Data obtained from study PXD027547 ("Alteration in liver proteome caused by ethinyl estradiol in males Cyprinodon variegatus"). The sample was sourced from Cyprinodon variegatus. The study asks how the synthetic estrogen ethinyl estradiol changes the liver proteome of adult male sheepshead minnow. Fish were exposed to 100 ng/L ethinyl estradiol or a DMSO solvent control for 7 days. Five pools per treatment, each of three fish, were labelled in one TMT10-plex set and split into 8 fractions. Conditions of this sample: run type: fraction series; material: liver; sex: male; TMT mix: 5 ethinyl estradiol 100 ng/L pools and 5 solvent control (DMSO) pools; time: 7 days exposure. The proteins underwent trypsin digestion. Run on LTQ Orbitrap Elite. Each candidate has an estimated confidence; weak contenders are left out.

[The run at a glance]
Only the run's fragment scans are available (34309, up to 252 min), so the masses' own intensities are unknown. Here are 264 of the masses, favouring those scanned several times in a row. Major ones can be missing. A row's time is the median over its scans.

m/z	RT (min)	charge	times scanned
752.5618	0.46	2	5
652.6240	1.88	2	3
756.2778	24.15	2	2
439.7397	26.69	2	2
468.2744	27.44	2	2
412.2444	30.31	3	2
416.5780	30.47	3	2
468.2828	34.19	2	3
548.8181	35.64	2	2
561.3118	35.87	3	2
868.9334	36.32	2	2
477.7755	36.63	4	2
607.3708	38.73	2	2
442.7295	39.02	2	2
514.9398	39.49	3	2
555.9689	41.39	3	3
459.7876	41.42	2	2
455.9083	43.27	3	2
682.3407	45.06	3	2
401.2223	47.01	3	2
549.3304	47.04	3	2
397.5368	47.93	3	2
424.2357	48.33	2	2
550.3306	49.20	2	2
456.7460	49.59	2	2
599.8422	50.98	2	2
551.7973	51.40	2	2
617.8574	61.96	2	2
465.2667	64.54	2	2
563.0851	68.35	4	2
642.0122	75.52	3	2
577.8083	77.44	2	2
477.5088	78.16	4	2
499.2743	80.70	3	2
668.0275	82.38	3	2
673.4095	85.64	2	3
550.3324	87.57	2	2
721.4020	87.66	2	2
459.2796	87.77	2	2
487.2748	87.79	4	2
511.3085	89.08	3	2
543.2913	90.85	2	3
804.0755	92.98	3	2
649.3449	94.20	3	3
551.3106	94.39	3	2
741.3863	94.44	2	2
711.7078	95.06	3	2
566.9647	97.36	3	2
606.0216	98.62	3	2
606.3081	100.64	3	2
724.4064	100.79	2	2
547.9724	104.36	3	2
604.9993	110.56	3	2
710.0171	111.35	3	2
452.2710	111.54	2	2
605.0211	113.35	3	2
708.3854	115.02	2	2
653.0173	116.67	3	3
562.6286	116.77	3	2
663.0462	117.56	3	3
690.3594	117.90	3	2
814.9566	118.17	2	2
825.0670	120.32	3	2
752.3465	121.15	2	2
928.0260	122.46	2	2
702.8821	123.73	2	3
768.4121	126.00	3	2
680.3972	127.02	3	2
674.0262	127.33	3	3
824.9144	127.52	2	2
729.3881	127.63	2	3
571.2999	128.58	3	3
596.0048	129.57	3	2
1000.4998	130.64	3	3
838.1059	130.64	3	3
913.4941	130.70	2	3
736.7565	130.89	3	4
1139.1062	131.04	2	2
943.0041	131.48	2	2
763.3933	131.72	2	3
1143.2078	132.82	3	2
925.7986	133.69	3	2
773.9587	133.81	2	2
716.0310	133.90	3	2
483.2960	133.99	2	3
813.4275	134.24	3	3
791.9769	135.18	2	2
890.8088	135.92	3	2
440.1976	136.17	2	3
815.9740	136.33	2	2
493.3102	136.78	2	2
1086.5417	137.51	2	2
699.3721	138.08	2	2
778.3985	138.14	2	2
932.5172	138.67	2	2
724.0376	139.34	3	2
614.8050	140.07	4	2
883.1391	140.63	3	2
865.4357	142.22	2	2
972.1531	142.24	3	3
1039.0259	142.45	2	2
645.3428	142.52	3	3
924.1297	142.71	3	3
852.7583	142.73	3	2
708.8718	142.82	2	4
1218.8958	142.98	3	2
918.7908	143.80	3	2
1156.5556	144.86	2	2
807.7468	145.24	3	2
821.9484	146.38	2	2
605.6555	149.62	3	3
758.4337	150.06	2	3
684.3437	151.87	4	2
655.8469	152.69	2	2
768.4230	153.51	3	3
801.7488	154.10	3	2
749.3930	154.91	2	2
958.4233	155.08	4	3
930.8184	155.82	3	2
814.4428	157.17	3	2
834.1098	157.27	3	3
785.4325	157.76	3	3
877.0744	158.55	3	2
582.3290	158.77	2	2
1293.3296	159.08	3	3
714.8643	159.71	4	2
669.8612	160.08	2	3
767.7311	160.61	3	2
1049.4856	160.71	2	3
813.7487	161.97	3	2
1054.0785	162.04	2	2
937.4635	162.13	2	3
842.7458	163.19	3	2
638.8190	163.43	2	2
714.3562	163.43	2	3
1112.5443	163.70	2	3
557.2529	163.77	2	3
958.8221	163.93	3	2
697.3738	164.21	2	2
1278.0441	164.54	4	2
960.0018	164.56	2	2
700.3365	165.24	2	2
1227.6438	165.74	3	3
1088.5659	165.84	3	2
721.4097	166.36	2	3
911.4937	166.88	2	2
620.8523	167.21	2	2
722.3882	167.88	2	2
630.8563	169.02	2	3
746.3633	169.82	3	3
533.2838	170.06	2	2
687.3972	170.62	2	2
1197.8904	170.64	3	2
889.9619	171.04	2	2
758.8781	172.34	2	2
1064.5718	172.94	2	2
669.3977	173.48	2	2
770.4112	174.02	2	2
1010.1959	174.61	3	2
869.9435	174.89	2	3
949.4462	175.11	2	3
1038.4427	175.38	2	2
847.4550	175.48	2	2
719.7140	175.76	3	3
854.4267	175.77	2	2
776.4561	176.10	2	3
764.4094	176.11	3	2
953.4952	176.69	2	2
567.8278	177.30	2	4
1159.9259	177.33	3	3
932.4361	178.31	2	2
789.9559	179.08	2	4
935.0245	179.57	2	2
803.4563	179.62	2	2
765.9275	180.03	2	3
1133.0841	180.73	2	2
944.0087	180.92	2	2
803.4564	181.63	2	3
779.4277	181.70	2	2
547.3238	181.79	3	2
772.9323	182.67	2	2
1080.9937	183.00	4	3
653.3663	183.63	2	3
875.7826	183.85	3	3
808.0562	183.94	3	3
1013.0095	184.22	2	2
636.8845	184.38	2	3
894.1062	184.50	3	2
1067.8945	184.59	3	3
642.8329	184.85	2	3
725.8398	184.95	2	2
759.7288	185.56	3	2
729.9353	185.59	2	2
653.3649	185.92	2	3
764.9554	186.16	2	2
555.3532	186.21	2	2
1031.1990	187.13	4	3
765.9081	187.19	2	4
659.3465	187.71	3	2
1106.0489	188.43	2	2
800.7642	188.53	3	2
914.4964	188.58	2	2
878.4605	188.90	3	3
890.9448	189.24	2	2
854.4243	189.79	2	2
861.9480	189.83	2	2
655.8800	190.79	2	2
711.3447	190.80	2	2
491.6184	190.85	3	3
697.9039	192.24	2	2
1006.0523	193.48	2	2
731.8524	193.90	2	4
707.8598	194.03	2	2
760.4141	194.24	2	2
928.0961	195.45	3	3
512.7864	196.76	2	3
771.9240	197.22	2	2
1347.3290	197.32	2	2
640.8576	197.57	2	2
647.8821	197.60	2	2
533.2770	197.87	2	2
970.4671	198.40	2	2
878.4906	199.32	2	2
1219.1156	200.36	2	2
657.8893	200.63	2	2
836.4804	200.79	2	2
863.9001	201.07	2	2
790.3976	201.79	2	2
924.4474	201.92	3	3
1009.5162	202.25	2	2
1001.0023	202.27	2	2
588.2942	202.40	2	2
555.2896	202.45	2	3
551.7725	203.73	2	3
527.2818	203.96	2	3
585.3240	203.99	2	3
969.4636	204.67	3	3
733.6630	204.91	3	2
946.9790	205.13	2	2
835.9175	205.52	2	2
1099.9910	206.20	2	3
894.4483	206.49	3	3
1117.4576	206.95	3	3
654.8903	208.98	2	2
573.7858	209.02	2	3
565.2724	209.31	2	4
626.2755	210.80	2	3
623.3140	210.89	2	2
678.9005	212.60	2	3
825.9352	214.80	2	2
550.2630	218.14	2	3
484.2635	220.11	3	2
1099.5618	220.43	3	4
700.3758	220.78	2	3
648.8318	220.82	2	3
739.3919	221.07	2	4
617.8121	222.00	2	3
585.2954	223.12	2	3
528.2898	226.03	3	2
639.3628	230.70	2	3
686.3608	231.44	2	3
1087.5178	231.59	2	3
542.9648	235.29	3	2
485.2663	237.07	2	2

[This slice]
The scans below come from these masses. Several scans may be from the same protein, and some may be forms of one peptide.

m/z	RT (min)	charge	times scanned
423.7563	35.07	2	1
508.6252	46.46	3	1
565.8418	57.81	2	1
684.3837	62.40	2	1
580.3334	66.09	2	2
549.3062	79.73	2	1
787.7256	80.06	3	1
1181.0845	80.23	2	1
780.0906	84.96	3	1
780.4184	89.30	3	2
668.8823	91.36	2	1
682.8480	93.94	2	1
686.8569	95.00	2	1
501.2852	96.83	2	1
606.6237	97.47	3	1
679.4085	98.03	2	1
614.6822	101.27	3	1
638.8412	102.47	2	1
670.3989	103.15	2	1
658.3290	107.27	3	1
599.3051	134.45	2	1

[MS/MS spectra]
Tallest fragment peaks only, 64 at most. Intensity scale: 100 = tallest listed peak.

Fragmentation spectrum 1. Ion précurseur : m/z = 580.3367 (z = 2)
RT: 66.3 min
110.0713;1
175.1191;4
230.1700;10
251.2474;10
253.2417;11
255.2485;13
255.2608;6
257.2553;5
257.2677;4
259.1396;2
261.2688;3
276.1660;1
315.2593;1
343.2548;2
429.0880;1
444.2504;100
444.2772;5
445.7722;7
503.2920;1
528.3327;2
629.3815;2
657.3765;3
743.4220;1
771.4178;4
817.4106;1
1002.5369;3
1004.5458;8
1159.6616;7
Match: [TMT6plex]-LANENITR [fairly confident]
Source protein: Protein phosphatase 1 regulatory subunit 21 (A0A3Q2CLG7)
Assigned peaks: {"y1+": 175.1191, "intact tag": 230.1700, "y2-NH3+": 259.1396, "y2+": 276.1660, "a1+": 315.2593, "b1+": 343.2548, "y4+": 503.2920, "b3+": 528.3327, "a4+": 629.3815, "b4+": 657.3765, "a5+": 743.4220, "b5+": 771.4178, "y7+": 817.4106, "prec+": 1159.6616}

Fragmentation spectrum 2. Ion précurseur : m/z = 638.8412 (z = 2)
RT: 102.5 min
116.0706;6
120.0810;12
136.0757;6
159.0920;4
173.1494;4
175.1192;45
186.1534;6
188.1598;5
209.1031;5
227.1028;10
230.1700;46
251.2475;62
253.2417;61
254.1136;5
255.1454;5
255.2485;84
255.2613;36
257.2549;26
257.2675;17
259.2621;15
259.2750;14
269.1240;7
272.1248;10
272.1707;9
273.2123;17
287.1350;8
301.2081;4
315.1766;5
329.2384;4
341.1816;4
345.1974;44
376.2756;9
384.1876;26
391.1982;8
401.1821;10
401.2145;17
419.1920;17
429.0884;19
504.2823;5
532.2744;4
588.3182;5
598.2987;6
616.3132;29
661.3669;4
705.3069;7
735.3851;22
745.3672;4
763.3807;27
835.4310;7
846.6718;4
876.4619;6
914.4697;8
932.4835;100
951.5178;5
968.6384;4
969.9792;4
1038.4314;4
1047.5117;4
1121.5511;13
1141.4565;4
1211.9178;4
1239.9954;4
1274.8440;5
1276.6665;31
Match: [TMT6plex]-DPSSFIPER [confident]
Source protein: Cytochrome P450 1A (A0A3Q2CQH2)
Assigned peaks: {"immonium F": 120.0810, "y1+": 175.1192, "intact tag": 230.1700, "internal PSS-H2O": 254.1136, "internal PSS": 272.1248, "y2-NH3+": 287.1350, "b1+": 345.1974, "y3-NH3+": 384.1876, "y3+": 401.2145, "internal PSSF": 419.1920, "internal PSSFI": 532.2744, "a4+": 588.3182, "b4-H2O+": 598.2987, "b4+": 616.3132, "y5+": 661.3669, "a5+": 735.3851, "b5-H2O+": 745.3672, "b5+": 763.3807, "y7+": 835.4310, "b6+": 876.4619, "y8-H2O+": 914.4697, "y8+": 932.4835, "prec+": 1276.6665}

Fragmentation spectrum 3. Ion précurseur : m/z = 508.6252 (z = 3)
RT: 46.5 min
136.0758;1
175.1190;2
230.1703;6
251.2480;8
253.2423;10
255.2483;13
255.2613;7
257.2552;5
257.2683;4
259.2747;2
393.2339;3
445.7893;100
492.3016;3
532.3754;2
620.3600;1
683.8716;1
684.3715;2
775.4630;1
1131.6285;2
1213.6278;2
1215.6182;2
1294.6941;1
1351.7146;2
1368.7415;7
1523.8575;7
Match: [TMT6plex]-YVQENEK[TMT6plex]R [fairly confident]
Source protein: Si:ch211-107o10.3 (A0A3Q2D4U4)
Assigned peaks: {"immonium Y": 136.0758, "y1+": 175.1190, "intact tag": 230.1703, "b1+": 393.2339, "b2+": 492.3016, "y2+": 532.3754, "b3+": 620.3600, "y4+": 775.4630, "y7+": 1131.6285, "prec+": 1523.8575}

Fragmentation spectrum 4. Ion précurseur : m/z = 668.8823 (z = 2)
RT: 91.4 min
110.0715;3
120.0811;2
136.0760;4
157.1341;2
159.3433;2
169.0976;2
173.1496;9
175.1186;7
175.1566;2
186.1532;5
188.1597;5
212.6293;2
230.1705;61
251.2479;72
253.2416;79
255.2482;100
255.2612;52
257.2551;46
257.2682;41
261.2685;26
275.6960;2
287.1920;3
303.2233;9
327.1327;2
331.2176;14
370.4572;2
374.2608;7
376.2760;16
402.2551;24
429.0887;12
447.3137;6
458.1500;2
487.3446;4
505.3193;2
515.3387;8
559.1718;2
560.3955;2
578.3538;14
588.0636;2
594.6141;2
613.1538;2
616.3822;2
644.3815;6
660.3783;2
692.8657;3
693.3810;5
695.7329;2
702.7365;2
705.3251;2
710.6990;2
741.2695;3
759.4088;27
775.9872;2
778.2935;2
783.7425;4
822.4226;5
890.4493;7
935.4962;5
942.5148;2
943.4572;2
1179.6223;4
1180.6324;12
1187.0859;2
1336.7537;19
Match: [TMT6plex]-TAIEDMAK[TMT6plex] [confident]
Source protein: CAAX prenyl protease (A0A3Q2GQ54)
Assigned peaks: {"intact tag": 230.1705, "a1+": 303.2233, "b1+": 331.2176, "a2+": 374.2608, "y1+": 376.2760, "b2+": 402.2551, "y2+": 447.3137, "a3+": 487.3446, "b3+": 515.3387, "y3+": 578.3538, "a4+": 616.3822, "b4+": 644.3815, "y4+": 693.3810, "b5+": 759.4088, "y5+": 822.4226, "b6+": 890.4493, "prec+": 1336.7537}

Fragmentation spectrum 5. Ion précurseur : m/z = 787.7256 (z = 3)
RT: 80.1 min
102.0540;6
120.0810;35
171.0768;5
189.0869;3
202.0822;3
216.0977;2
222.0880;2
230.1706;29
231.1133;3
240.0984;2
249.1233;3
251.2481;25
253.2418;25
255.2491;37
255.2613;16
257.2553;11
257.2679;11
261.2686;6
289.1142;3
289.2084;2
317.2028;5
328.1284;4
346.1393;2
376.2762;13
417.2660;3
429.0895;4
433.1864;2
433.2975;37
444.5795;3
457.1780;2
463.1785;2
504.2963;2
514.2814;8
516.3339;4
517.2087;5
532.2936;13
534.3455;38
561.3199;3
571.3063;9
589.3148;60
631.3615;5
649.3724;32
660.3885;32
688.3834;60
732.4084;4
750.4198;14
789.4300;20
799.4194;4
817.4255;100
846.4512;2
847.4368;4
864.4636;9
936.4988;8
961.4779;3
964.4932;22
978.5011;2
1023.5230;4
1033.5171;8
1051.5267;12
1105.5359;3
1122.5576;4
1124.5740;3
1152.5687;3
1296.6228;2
Match: [TMT6plex]-SQSGVEFSTSGSNNTDTGK[TMT6plex] [confident]
Source protein: Non-selective voltage-gated ion channel VDAC3 (A0A3Q2EEF7)
Assigned peaks: {"immonium E": 102.0540, "immonium F": 120.0810, "internal ST-H2O": 171.0768, "internal ST": 189.0869, "internal SN": 202.0822, "internal QS": 216.0977, "intact tag": 230.1706, "a1+": 289.2084, "b1+": 317.2028, "y1+": 376.2762, "a2+": 417.2660, "y2+": 433.2975, "a3+": 504.2963, "b3-H2O+": 514.2814, "y3-H2O+": 516.3339, "b3+": 532.2936, "y3+": 534.3455, "a4+": 561.3199, "b4-H2O+": 571.3063, "b4+": 589.3148, "y4-H2O+": 631.3615, "y4+": 649.3724, "a5+": 660.3885, "b5+": 688.3834, "y5-H2O+": 732.4084, "y5+": 750.4198, "a6+": 789.4300, "b6-H2O+": 799.4194, "b6+": 817.4255, "y6-H2O+": 846.4512, "y6-NH3+": 847.4368, "y6+": 864.4636, "a7+": 936.4988, "y7-NH3+": 961.4779, "b7+": 964.4932, "y7+": 978.5011, "b8-H2O+": 1033.5171, "b8+": 1051.5267, "y9-NH3+": 1105.5359, "y9+": 1122.5576, "a9+": 1124.5740, "b9+": 1152.5687, "b11+": 1296.6228}

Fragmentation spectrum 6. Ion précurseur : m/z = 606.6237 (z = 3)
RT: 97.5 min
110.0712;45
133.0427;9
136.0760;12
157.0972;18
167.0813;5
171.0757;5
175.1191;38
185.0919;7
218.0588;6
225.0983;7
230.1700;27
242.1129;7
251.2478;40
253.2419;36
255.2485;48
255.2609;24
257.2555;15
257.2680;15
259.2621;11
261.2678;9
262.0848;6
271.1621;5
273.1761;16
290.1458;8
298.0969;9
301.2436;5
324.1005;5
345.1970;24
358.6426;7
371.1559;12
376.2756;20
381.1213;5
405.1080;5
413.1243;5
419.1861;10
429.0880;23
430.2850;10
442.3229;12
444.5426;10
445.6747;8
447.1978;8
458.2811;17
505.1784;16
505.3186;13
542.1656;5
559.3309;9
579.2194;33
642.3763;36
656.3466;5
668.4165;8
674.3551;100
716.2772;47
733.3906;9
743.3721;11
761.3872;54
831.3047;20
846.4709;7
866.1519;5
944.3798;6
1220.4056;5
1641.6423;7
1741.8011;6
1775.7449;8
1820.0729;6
Match: [TMT6plex]-DITDSLIDHC[Carbamidomethyl]EDR [confident]
Source protein: Cytochrome P450 1A (A0A3Q2CQH2)
Assigned peaks: {"immonium H": 110.0712, "immonium C(cam)": 133.0427, "y1+": 175.1191, "intact tag": 230.1700, "y2+": 290.1458, "internal HC[Carbamidomethyl]": 298.0969, "b1+": 345.1970, "y5++": 358.6426, "internal C[Carbamidomethyl]ED": 405.1080, "internal DHC[Carbamidomethyl]": 413.1243, "y3+": 419.1861, "a2+": 430.2850, "b2+": 458.2811, "internal DHC[Carbamidomethyl]E": 542.1656, "b3+": 559.3309, "y4+": 579.2194, "b4-H2O+": 656.3466, "b4+": 674.3551, "y5+": 716.2772, "a5+": 733.3906, "b5-H2O+": 743.3721, "b5+": 761.3872, "y6+": 831.3047, "y7+": 944.3798}

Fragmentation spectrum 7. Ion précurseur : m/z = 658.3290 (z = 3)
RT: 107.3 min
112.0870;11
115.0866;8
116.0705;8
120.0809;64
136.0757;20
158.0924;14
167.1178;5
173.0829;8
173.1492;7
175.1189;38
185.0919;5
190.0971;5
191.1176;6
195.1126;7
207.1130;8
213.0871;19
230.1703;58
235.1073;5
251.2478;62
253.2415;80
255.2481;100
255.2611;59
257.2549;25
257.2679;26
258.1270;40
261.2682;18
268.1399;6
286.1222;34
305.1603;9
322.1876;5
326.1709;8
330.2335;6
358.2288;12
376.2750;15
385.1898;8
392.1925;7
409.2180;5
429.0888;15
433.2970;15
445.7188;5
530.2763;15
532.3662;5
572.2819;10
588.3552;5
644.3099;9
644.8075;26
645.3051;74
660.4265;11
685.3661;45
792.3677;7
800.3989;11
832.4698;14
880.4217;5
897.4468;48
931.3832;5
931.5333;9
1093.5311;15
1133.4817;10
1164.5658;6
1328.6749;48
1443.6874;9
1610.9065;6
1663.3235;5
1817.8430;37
Match: [TMT6plex]-QGDDFAGRPDLYSFR [confident]
Source protein: Cytochrome P450 1A (A0A3Q2CQH2)
Assigned peaks: {"immonium R-NH3": 112.0870, "immonium F": 120.0809, "immonium Y": 136.0757, "y1-NH3+": 158.0924, "y1+": 175.1189, "intact tag": 230.1703, "y2-NH3+": 305.1603, "y2+": 322.1876, "internal PDL": 326.1709, "a1+": 330.2335, "b1+": 358.2288, "y3-NH3+": 392.1925, "y3+": 409.2180, "b3+": 530.2763, "y4+": 572.2819, "b10++": 644.8075, "b4+": 645.3051, "y5+": 685.3661, "b5+": 792.3677, "y6+": 800.3989, "y7-NH3+": 880.4217, "y7+": 897.4468, "y11+": 1328.6749}

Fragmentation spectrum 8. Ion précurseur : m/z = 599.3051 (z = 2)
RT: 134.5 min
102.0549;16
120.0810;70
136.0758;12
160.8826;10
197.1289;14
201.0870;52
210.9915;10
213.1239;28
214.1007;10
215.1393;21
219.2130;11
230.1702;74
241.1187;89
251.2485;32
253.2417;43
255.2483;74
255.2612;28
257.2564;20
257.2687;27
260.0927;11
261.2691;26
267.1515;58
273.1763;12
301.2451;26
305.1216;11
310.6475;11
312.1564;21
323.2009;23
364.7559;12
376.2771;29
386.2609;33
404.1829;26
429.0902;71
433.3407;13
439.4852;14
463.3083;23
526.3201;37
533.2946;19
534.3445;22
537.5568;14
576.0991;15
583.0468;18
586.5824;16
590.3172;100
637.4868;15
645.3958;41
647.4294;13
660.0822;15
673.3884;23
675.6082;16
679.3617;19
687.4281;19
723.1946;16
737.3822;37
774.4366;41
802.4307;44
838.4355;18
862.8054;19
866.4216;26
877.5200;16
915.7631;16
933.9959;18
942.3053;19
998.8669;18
Match: [TMT6plex]-VGM[Oxidation]GFELEA [confident]
Source protein: Non-selective voltage-gated ion channel VDAC3 (A0A3Q2EEF7)
Assigned peaks: {"immonium E": 102.0549, "immonium F": 120.0810, "y2-H2O+": 201.0870, "intact tag": 230.1702, "a1+": 301.2451, "b2+": 386.2609, "b4-CH4SO+": 526.3201, "b3+": 533.2946, "b4+": 590.3172, "b5-CH4SO+": 673.3884, "b5+": 737.3822, "b6-CH4SO+": 802.4307, "a6+": 838.4355, "b6+": 866.4216}

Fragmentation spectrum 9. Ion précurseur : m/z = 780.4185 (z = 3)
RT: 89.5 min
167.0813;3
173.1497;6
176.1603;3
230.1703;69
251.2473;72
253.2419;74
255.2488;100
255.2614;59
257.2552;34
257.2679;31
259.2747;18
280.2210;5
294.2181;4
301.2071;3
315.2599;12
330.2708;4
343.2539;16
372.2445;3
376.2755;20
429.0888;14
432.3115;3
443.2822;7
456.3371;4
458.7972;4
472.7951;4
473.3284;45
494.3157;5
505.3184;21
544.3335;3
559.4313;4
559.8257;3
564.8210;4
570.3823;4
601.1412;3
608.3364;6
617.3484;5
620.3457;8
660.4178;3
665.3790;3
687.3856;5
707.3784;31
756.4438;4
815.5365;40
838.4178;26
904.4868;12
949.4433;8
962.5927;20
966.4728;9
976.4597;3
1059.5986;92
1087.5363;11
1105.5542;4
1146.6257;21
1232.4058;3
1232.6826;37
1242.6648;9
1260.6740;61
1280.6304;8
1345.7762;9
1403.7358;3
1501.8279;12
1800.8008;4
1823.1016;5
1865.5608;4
Match: [TMT6plex]-K[TMT6plex]LDEN[Deamidated]SNIQMSDEK[TMT6plex] [confident]
Source protein: Cytochrome P450 1A (A0A3Q2CQH2)
Assigned peaks: {"intact tag": 230.1703, "b1++": 294.2181, "y1+": 376.2755, "b4++": 472.7951, "y2+": 505.3184, "a1+": 559.4313, "b6-H2O++": 564.8210, "y3+": 620.3457, "b8++": 687.3856, "y4+": 707.3784, "b3+": 815.5365, "y5+": 838.4178, "y6-NH3+": 949.4433, "y6+": 966.4728, "b5+": 1059.5986, "b6+": 1146.6257, "a7+": 1232.6826, "b7-H2O+": 1242.6648, "b7+": 1260.6740, "y9+": 1280.6304, "b9+": 1501.8279}

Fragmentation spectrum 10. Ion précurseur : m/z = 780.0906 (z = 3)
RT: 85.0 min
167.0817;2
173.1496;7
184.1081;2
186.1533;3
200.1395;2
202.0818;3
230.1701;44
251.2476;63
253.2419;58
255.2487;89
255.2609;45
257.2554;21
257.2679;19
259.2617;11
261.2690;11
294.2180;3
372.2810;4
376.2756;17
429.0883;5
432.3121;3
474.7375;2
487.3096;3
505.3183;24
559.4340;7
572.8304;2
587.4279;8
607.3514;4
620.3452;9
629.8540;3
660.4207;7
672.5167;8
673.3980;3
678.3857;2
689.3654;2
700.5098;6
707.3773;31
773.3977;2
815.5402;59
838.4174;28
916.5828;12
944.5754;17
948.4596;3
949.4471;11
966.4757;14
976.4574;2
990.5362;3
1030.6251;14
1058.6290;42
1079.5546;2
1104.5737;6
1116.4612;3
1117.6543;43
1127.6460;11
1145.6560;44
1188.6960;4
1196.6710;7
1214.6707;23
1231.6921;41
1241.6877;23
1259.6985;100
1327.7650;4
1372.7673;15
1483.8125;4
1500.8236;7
Compared with scan 9, the neutral mass is about 0.98 Da lighter. Shared peaks include that scan's b1++, b3+, y1+, y2+, y3+, y4+, y5+ and y6+. Moved by the same mass: scan 9's b5+ to 1058.6290, b6+ to 1145.6560, b7+ to 1259.6985.
Match: [TMT6plex]-K[TMT6plex]LDENSNIQMSDEK[TMT6plex] [confident]
Source protein: Cytochrome P450 1A (A0A3Q2CQH2)
Assigned peaks: {"internal NS": 202.0818, "intact tag": 230.1701, "b1++": 294.2180, "y1+": 376.2756, "y6-H2O++": 474.7375, "y2-H2O+": 487.3096, "y2+": 505.3183, "a1+": 559.4340, "b1+": 587.4279, "y3+": 620.3452, "a2+": 672.5167, "b8-NH3++": 678.3857, "y4-H2O+": 689.3654, "b2+": 700.5098, "y4+": 707.3773, "b3+": 815.5402, "y5+": 838.4174, "a4+": 916.5828, "b4+": 944.5754, "y6-H2O+": 948.4596, "y6-NH3+": 949.4471, "y6+": 966.4757, "a5+": 1030.6251, "b5+": 1058.6290, "y7+": 1079.5546, "a6+": 1117.6543, "b6-H2O+": 1127.6460, "b6+": 1145.6560, "b7-H2O+": 1241.6877, "b7+": 1259.6985, "b9-NH3+": 1483.8125}

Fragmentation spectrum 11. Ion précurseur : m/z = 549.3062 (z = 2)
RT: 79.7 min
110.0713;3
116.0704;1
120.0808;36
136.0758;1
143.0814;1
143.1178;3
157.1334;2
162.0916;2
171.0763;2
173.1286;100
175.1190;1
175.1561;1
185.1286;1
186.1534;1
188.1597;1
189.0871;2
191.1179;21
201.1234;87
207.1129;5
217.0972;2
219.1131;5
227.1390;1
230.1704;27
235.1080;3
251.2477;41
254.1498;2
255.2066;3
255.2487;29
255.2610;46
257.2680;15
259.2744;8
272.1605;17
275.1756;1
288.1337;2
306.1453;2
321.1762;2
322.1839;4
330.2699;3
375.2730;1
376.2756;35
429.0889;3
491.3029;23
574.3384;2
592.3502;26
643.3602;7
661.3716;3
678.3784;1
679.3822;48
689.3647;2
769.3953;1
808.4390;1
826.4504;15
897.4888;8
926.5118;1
Match: SLAFSTDK[TMT6plex] [confident]
Source protein: Cytochrome P450 1A (A0A3Q2CQH2)
Assigned peaks: {"immonium F": 120.0808, "internal LA-CO": 157.1334, "internal ST-H2O": 171.0763, "a2+": 173.1286, "internal LA": 185.1286, "internal ST": 189.0871, "internal AF-CO": 191.1179, "b2+": 201.1234, "internal FS-CO": 207.1129, "internal FS-H2O": 217.0972, "internal AF": 219.1131, "intact tag": 230.1704, "internal FS": 235.1080, "b3-H2O+": 254.1498, "b3+": 272.1605, "internal AFS-H2O": 288.1337, "internal AFS": 306.1453, "y1+": 376.2756, "y2+": 491.3029, "y3-H2O+": 574.3384, "y3+": 592.3502, "y4-H2O+": 661.3716, "y4+": 679.3822, "y5-H2O+": 808.4390, "y5+": 826.4504, "y6+": 897.4888}

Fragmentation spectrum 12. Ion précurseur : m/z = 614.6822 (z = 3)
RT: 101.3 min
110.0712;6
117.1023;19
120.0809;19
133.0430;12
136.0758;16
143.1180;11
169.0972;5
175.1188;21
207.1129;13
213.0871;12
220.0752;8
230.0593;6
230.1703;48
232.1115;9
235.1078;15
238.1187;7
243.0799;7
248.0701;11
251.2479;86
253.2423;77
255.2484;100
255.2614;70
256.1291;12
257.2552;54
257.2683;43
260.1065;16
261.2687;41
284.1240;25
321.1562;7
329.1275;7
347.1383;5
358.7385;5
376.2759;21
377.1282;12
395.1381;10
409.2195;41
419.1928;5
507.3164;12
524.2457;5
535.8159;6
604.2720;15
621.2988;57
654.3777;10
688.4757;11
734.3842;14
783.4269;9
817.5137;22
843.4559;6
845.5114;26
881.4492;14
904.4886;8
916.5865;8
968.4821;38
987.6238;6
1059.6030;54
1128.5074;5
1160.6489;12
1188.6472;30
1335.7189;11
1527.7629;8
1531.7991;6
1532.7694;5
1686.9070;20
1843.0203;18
Match: [TMT6plex]-K[TMT6plex]EEVDEFMK[TMT6plex] [confident]
Source protein: Protein S100 (A0A3Q2DJY3)
Assigned peaks: {"immonium F": 120.0809, "intact tag": 230.1703, "b2++": 358.7385, "y1+": 376.2759, "y2+": 507.3164, "y3+": 654.3777, "a2+": 688.4757, "y4+": 783.4269, "a3+": 817.5137, "b3+": 845.5114, "b5+": 1059.6030, "a6+": 1160.6489, "b6+": 1188.6472, "b7+": 1335.7189}

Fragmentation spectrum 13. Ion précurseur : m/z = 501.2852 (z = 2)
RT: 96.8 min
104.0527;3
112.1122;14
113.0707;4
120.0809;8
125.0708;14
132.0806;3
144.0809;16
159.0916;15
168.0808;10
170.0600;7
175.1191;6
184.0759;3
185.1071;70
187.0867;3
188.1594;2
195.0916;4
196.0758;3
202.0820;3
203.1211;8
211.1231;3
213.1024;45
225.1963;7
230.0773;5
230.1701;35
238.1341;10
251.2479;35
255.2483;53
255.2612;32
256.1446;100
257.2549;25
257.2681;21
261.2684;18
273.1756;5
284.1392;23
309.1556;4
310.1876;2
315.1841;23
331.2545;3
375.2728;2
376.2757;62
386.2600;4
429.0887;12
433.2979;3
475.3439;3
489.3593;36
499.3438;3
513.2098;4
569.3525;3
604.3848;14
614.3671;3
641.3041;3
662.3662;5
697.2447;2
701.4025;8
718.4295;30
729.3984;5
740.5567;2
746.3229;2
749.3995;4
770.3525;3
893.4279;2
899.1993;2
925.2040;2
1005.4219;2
Match: not identified

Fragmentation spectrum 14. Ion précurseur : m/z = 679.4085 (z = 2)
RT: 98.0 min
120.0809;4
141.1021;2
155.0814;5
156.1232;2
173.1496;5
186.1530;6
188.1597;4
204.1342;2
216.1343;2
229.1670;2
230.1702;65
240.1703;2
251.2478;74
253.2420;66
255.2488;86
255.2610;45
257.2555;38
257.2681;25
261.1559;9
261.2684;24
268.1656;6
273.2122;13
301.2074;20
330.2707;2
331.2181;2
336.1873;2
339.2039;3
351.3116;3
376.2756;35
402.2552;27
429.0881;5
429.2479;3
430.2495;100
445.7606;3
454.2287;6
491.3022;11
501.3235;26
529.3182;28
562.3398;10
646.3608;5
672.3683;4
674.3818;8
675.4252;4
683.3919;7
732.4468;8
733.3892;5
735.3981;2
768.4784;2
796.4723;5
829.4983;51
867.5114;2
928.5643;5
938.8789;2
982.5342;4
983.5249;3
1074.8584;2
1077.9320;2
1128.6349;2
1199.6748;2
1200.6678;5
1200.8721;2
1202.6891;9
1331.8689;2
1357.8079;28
Match: [TMT6plex]-AEVPGLADK[TMT6plex] [confident]
Source protein: Protein S100 (A0A3Q2DJY3)
Assigned peaks: {"intact tag": 230.1702, "internal PGL": 268.1656, "a1+": 273.2122, "b1+": 301.2074, "internal PGLA": 339.2039, "y1+": 376.2756, "a2+": 402.2552, "b2+": 430.2495, "internal PGLAD": 454.2287, "y2+": 491.3022, "a3+": 501.3235, "b3+": 529.3182, "y3+": 562.3398, "y4+": 675.4252, "b5+": 683.3919, "y5+": 732.4468, "a6+": 768.4784, "b6+": 796.4723, "y6+": 829.4983, "b7+": 867.5114, "y7+": 928.5643, "b8+": 982.5342, "prec+": 1357.8079}

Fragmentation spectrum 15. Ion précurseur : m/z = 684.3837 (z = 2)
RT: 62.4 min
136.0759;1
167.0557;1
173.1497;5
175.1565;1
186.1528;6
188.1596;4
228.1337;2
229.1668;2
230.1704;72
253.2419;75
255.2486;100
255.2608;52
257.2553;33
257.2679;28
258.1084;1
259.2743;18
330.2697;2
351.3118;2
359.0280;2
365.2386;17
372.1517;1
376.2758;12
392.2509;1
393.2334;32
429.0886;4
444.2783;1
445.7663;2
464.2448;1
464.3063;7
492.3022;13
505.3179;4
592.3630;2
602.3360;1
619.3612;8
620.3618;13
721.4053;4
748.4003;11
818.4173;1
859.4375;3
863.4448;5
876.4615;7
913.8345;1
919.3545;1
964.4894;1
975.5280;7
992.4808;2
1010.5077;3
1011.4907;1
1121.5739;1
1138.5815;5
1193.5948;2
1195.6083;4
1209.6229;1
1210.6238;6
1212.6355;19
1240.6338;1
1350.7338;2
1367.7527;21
Compared with scan 3, the neutral mass is about 156.10 Da lighter. Shared peaks include that scan's b1+, b2+ and b3+. Moved by the same mass: scan 3's y2+ to 376.2758 (y1+ here), y4+ to 619.3612 (y3+ here), y7+ to 975.5280 (y6+ here).
Match: [TMT6plex]-YVQENEK[TMT6plex] [confident]
Source protein: Si:ch211-107o10.3 (A0A3Q2D4U4)
Assigned peaks: {"immonium Y": 136.0759, "intact tag": 230.1704, "a1+": 365.2386, "internal QEN": 372.1517, "y1+": 376.2758, "b1+": 393.2334, "a2+": 464.3063, "b2+": 492.3022, "y2+": 505.3179, "a3+": 592.3630, "y3-NH3+": 602.3360, "y3+": 619.3612, "b3+": 620.3618, "y4+": 748.4003, "y5-NH3+": 859.4375, "b5+": 863.4448, "y5+": 876.4615, "a6+": 964.4894, "y6+": 975.5280, "b6+": 992.4808, "prec+": 1367.7527}

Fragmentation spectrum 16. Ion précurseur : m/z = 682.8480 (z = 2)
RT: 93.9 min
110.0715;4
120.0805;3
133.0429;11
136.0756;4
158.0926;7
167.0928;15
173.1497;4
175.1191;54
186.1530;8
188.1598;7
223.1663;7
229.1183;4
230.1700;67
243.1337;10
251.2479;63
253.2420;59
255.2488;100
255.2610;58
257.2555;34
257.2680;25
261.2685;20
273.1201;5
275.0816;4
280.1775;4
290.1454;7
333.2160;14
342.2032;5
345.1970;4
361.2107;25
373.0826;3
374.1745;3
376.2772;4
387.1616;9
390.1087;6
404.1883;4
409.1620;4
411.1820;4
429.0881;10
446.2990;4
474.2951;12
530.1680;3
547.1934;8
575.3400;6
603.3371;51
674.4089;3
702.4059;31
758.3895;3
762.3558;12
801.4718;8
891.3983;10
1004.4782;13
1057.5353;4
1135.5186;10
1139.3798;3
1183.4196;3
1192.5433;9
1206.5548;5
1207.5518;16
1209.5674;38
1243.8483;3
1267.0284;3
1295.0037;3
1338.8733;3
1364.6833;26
Match: [TMT6plex]-MIEVVC[Carbamidomethyl]NDR [confident]
Source protein: Ubiquitin-like protein 5 (A0A3Q2E651)
Assigned peaks: {"immonium C(cam)": 133.0429, "y1-NH3+": 158.0926, "y1+": 175.1191, "intact tag": 230.1700, "y2-NH3+": 273.1201, "y2+": 290.1454, "a1+": 333.2160, "internal IEV": 342.2032, "b1+": 361.2107, "y3-NH3+": 387.1616, "internal C[Carbamidomethyl]ND": 390.1087, "y3+": 404.1883, "a2+": 446.2990, "b2+": 474.2951, "y4-NH3+": 547.1934, "a3+": 575.3400, "b3+": 603.3371, "a4+": 674.4089, "b4+": 702.4059, "y6+": 762.3558, "b5+": 801.4718, "y7+": 891.3983, "y8+": 1004.4782, "b7-H2O+": 1057.5353, "prec+": 1364.6833}

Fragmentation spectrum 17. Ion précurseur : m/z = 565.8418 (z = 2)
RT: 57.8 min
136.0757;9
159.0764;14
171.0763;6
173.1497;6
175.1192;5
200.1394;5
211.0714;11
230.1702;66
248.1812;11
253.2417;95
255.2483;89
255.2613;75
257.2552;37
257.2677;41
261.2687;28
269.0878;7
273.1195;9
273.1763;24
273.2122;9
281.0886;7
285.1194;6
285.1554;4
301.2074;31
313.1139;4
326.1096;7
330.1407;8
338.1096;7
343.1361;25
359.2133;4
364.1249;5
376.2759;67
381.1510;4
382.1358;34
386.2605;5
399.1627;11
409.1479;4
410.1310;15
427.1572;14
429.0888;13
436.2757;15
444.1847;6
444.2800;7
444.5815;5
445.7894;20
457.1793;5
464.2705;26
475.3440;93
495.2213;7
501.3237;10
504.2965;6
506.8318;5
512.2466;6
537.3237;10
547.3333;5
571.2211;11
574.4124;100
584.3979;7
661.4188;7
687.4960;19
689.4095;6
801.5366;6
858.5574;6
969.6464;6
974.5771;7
Match: TGNGNIVVK[TMT6plex] [confident]
Source protein: Si:ch211-107o10.3 (A0A3Q2D4U4)
Assigned peaks: {"b2+": 159.0764, "intact tag": 230.1702, "b3+": 273.1195, "internal GNI": 285.1554, "b4-NH3+": 313.1139, "b4+": 330.1407, "internal GNGN": 343.1361, "y1+": 376.2759, "b5-NH3+": 427.1572, "b5+": 444.1847, "y2+": 475.3440, "y3+": 574.4124, "y4+": 687.4960, "y5+": 801.5366, "y6+": 858.5574}

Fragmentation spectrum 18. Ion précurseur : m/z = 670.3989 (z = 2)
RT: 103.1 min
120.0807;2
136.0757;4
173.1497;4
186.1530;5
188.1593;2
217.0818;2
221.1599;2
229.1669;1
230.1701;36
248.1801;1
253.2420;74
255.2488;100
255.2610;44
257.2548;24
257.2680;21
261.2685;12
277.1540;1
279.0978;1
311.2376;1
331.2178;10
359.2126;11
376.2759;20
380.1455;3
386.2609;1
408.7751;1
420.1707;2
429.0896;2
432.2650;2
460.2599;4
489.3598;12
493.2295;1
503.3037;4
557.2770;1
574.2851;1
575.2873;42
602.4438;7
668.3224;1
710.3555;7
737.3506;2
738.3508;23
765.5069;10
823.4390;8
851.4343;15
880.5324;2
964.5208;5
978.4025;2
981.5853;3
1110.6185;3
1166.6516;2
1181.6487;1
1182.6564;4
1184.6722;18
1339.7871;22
Match: [TMT6plex]-ETDYLIK[TMT6plex] [confident]
Source protein: Cytochrome P450 1A (A0A3Q2CQH2)
Assigned peaks: {"immonium Y": 136.0757, "intact tag": 230.1701, "a1+": 331.2178, "b1+": 359.2126, "y1+": 376.2759, "internal TDY": 380.1455, "a2+": 432.2650, "b2+": 460.2599, "y2+": 489.3598, "internal TDYL": 493.2295, "b3-H2O+": 557.2770, "b3+": 575.2873, "y3+": 602.4438, "a4+": 710.3555, "b4+": 738.3508, "y4+": 765.5069, "a5+": 823.4390, "b5+": 851.4343, "y5+": 880.5324, "b6+": 964.5208, "y6+": 981.5853, "prec+": 1339.7871}

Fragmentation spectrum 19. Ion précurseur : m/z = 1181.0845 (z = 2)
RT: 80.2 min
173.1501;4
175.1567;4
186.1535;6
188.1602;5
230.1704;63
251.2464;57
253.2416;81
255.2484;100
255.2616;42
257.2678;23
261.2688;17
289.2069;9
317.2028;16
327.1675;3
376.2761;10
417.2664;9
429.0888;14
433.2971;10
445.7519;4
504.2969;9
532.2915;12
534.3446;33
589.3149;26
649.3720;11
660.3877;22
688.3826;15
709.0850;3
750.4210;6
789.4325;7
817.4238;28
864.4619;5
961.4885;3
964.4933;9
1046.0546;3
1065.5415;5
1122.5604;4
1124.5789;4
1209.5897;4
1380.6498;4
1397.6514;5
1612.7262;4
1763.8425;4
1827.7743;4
Same neutral mass as scan 5, at another charge and at about the same time. Shared peaks include that scan's b7+, y1+, y2+, y3+, y4+, y5+, y6+ and y9+.
Match: [TMT6plex]-SQSGVEFSTSGSNNTDTGK[TMT6plex] [confident]
Source protein: Non-selective voltage-gated ion channel VDAC3 (A0A3Q2EEF7)
Assigned peaks: {"intact tag": 230.1704, "a1+": 289.2069, "b1+": 317.2028, "y1+": 376.2761, "a2+": 417.2664, "y2+": 433.2971, "a3+": 504.2969, "b3+": 532.2915, "y3+": 534.3446, "b4+": 589.3149, "y4+": 649.3720, "a5+": 660.3877, "b5+": 688.3826, "y5+": 750.4210, "a6+": 789.4325, "b6+": 817.4238, "y6+": 864.4619, "b7+": 964.4933, "y8+": 1065.5415, "y9+": 1122.5604, "y10+": 1209.5897, "y12-NH3+": 1380.6498}

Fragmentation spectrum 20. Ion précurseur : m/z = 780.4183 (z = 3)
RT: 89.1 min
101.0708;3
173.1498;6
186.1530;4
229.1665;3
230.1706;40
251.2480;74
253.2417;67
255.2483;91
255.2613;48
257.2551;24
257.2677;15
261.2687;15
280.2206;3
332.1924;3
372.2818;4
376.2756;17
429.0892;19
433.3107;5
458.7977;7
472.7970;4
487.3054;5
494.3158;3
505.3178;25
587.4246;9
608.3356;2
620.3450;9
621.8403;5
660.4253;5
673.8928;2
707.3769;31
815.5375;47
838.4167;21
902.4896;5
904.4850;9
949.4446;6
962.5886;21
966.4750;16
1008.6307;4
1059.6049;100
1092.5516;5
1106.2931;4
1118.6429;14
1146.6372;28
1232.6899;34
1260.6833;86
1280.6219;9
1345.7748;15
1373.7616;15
The same precursor as scan 9 and at about the same time. Shared peaks include that scan's b6+, b7+, y1+, y2+, y3+, y4+, y5+ and y6+.
Match: [TMT6plex]-K[TMT6plex]LDEN[Deamidated]SNIQMSDEK[TMT6plex] [confident]
Source protein: Cytochrome P450 1A (A0A3Q2CQH2)
Assigned peaks: {"immonium Q": 101.0708, "intact tag": 230.1706, "y1+": 376.2756, "b4++": 472.7970, "y2-H2O+": 487.3054, "y2+": 505.3178, "b1+": 587.4246, "y3+": 620.3450, "b7-H2O++": 621.8403, "y4+": 707.3769, "b3+": 815.5375, "y5+": 838.4167, "y6-NH3+": 949.4446, "y6+": 966.4750, "b5+": 1059.6049, "a6+": 1118.6429, "b6+": 1146.6372, "a7+": 1232.6899, "b7+": 1260.6833, "a8+": 1345.7748, "b8+": 1373.7616}

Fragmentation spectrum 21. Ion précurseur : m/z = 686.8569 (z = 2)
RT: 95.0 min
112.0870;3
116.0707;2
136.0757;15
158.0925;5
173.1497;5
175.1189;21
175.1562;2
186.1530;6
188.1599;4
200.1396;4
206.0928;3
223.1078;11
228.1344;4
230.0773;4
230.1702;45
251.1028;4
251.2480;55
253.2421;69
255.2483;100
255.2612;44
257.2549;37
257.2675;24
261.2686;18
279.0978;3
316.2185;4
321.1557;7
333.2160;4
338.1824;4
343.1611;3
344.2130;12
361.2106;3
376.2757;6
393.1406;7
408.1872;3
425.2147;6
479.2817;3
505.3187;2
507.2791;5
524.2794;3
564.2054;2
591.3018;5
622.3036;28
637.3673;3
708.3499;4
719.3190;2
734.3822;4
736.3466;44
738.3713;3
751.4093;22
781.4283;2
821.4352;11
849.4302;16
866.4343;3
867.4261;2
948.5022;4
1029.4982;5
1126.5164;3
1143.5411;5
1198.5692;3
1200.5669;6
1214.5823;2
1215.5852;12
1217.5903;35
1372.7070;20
Match: [TMT6plex]-NYDNLVSYR [confident]
Source protein: Si:ch211-107o10.3 (A0A3Q2D4U4)
Assigned peaks: {"immonium R-NH3": 112.0870, "immonium Y": 136.0757, "y1-NH3+": 158.0925, "y1+": 175.1189, "intact tag": 230.1702, "a1+": 316.2185, "y2-NH3+": 321.1557, "y2+": 338.1824, "internal DNL": 343.1611, "b1+": 344.2130, "internal YDN": 393.1406, "y3-NH3+": 408.1872, "y3+": 425.2147, "a2+": 479.2817, "b2+": 507.2791, "y4+": 524.2794, "b3+": 622.3036, "y5+": 637.3673, "a4+": 708.3499, "b4-NH3+": 719.3190, "y6-NH3+": 734.3822, "b4+": 736.3466, "y6+": 751.4093, "a5+": 821.4352, "b5+": 849.4302, "y7+": 866.4343, "b6+": 948.5022, "y8+": 1029.4982, "prec+": 1372.7070}

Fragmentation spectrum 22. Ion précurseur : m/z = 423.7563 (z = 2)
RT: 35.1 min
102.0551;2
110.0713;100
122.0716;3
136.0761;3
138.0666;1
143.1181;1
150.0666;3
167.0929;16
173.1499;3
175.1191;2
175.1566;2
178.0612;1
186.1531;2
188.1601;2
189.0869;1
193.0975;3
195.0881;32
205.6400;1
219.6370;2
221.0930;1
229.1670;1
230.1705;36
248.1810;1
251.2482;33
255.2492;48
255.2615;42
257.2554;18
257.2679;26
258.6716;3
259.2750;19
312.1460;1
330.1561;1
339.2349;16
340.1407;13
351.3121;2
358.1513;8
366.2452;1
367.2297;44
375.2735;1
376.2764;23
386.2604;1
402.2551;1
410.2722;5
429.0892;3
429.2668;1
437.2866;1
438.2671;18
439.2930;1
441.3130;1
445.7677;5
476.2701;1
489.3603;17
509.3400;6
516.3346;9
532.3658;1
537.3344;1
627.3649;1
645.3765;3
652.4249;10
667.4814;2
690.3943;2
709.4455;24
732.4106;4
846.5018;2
Match: unidentified

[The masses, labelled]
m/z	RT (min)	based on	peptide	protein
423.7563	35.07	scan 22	unlabelled	-
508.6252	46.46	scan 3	[TMT6plex]-YVQENEK[TMT6plex]R	Si:ch211-107o10.3 (A0A3Q2D4U4)
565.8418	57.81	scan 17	TGNGNIVVK[TMT6plex]	Si:ch211-107o10.3 (A0A3Q2D4U4)
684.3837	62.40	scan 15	[TMT6plex]-YVQENEK[TMT6plex]	Si:ch211-107o10.3 (A0A3Q2D4U4)
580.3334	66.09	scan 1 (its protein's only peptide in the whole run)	[TMT6plex]-LANENITR	Protein phosphatase 1 regulatory subunit 21 (A0A3Q2CLG7) (rests on one peptide)
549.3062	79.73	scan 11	SLAFSTDK[TMT6plex]	Cytochrome P450 1A (A0A3Q2CQH2)
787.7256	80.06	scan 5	[TMT6plex]-SQSGVEFSTSGSNNTDTGK[TMT6plex]	Non-selective voltage-gated ion channel VDAC3 (A0A3Q2EEF7)
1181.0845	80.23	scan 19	[TMT6plex]-SQSGVEFSTSGSNNTDTGK[TMT6plex]	Non-selective voltage-gated ion channel VDAC3 (A0A3Q2EEF7)
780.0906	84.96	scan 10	[TMT6plex]-K[TMT6plex]LDENSNIQMSDEK[TMT6plex]	Cytochrome P450 1A (A0A3Q2CQH2)
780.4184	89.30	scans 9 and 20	[TMT6plex]-K[TMT6plex]LDEN[Deamidated]SNIQMSDEK[TMT6plex]	Cytochrome P450 1A (A0A3Q2CQH2)
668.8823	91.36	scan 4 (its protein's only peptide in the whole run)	[TMT6plex]-TAIEDMAK[TMT6plex]	CAAX prenyl protease (A0A3Q2GQ54) (rests on one peptide)
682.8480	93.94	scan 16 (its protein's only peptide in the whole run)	[TMT6plex]-MIEVVC[Carbamidomethyl]NDR	Ubiquitin-like protein 5 (A0A3Q2E651) (rests on one peptide)
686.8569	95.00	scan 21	[TMT6plex]-NYDNLVSYR	Si:ch211-107o10.3 (A0A3Q2D4U4)
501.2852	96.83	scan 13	unlabelled	-
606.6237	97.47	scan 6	[TMT6plex]-DITDSLIDHC[Carbamidomethyl]EDR	Cytochrome P450 1A (A0A3Q2CQH2)
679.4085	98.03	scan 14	[TMT6plex]-AEVPGLADK[TMT6plex]	Protein S100 (A0A3Q2DJY3)
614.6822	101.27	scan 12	[TMT6plex]-K[TMT6plex]EEVDEFMK[TMT6plex]	Protein S100 (A0A3Q2DJY3)
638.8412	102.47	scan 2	[TMT6plex]-DPSSFIPER	Cytochrome P450 1A (A0A3Q2CQH2)
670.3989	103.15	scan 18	[TMT6plex]-ETDYLIK[TMT6plex]	Cytochrome P450 1A (A0A3Q2CQH2)
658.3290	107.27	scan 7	[TMT6plex]-QGDDFAGRPDLYSFR	Cytochrome P450 1A (A0A3Q2CQH2)
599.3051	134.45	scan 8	[TMT6plex]-VGM[Oxidation]GFELEA	Non-selective voltage-gated ion channel VDAC3 (A0A3Q2EEF7)

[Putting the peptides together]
- Scans 2, 6, 7, 9, 10, 11, 18 and 20: 6 peptides of Cytochrome P450 1A (A0A3Q2CQH2). These scans cover residues 104-118, 125-132, 171-177, 285-311 and 428-436 of its 521 residues.
- Scans 3, 15, 17 and 21: 4 peptides of Si:ch211-107o10.3 (A0A3Q2D4U4). These scans cover residues 20-28, 44-51 and 126-134 of its 252 residues.
- Scans 5, 8 and 19: 2 peptides of Non-selective voltage-gated ion channel VDAC3 (A0A3Q2EEF7). These scans cover residues 74-92 and 314-322 of its 322 residues.
- Scans 12 and 14: 2 peptides of Protein S100 (A0A3Q2DJY3). These scans cover residues 39-56 of its 86 residues.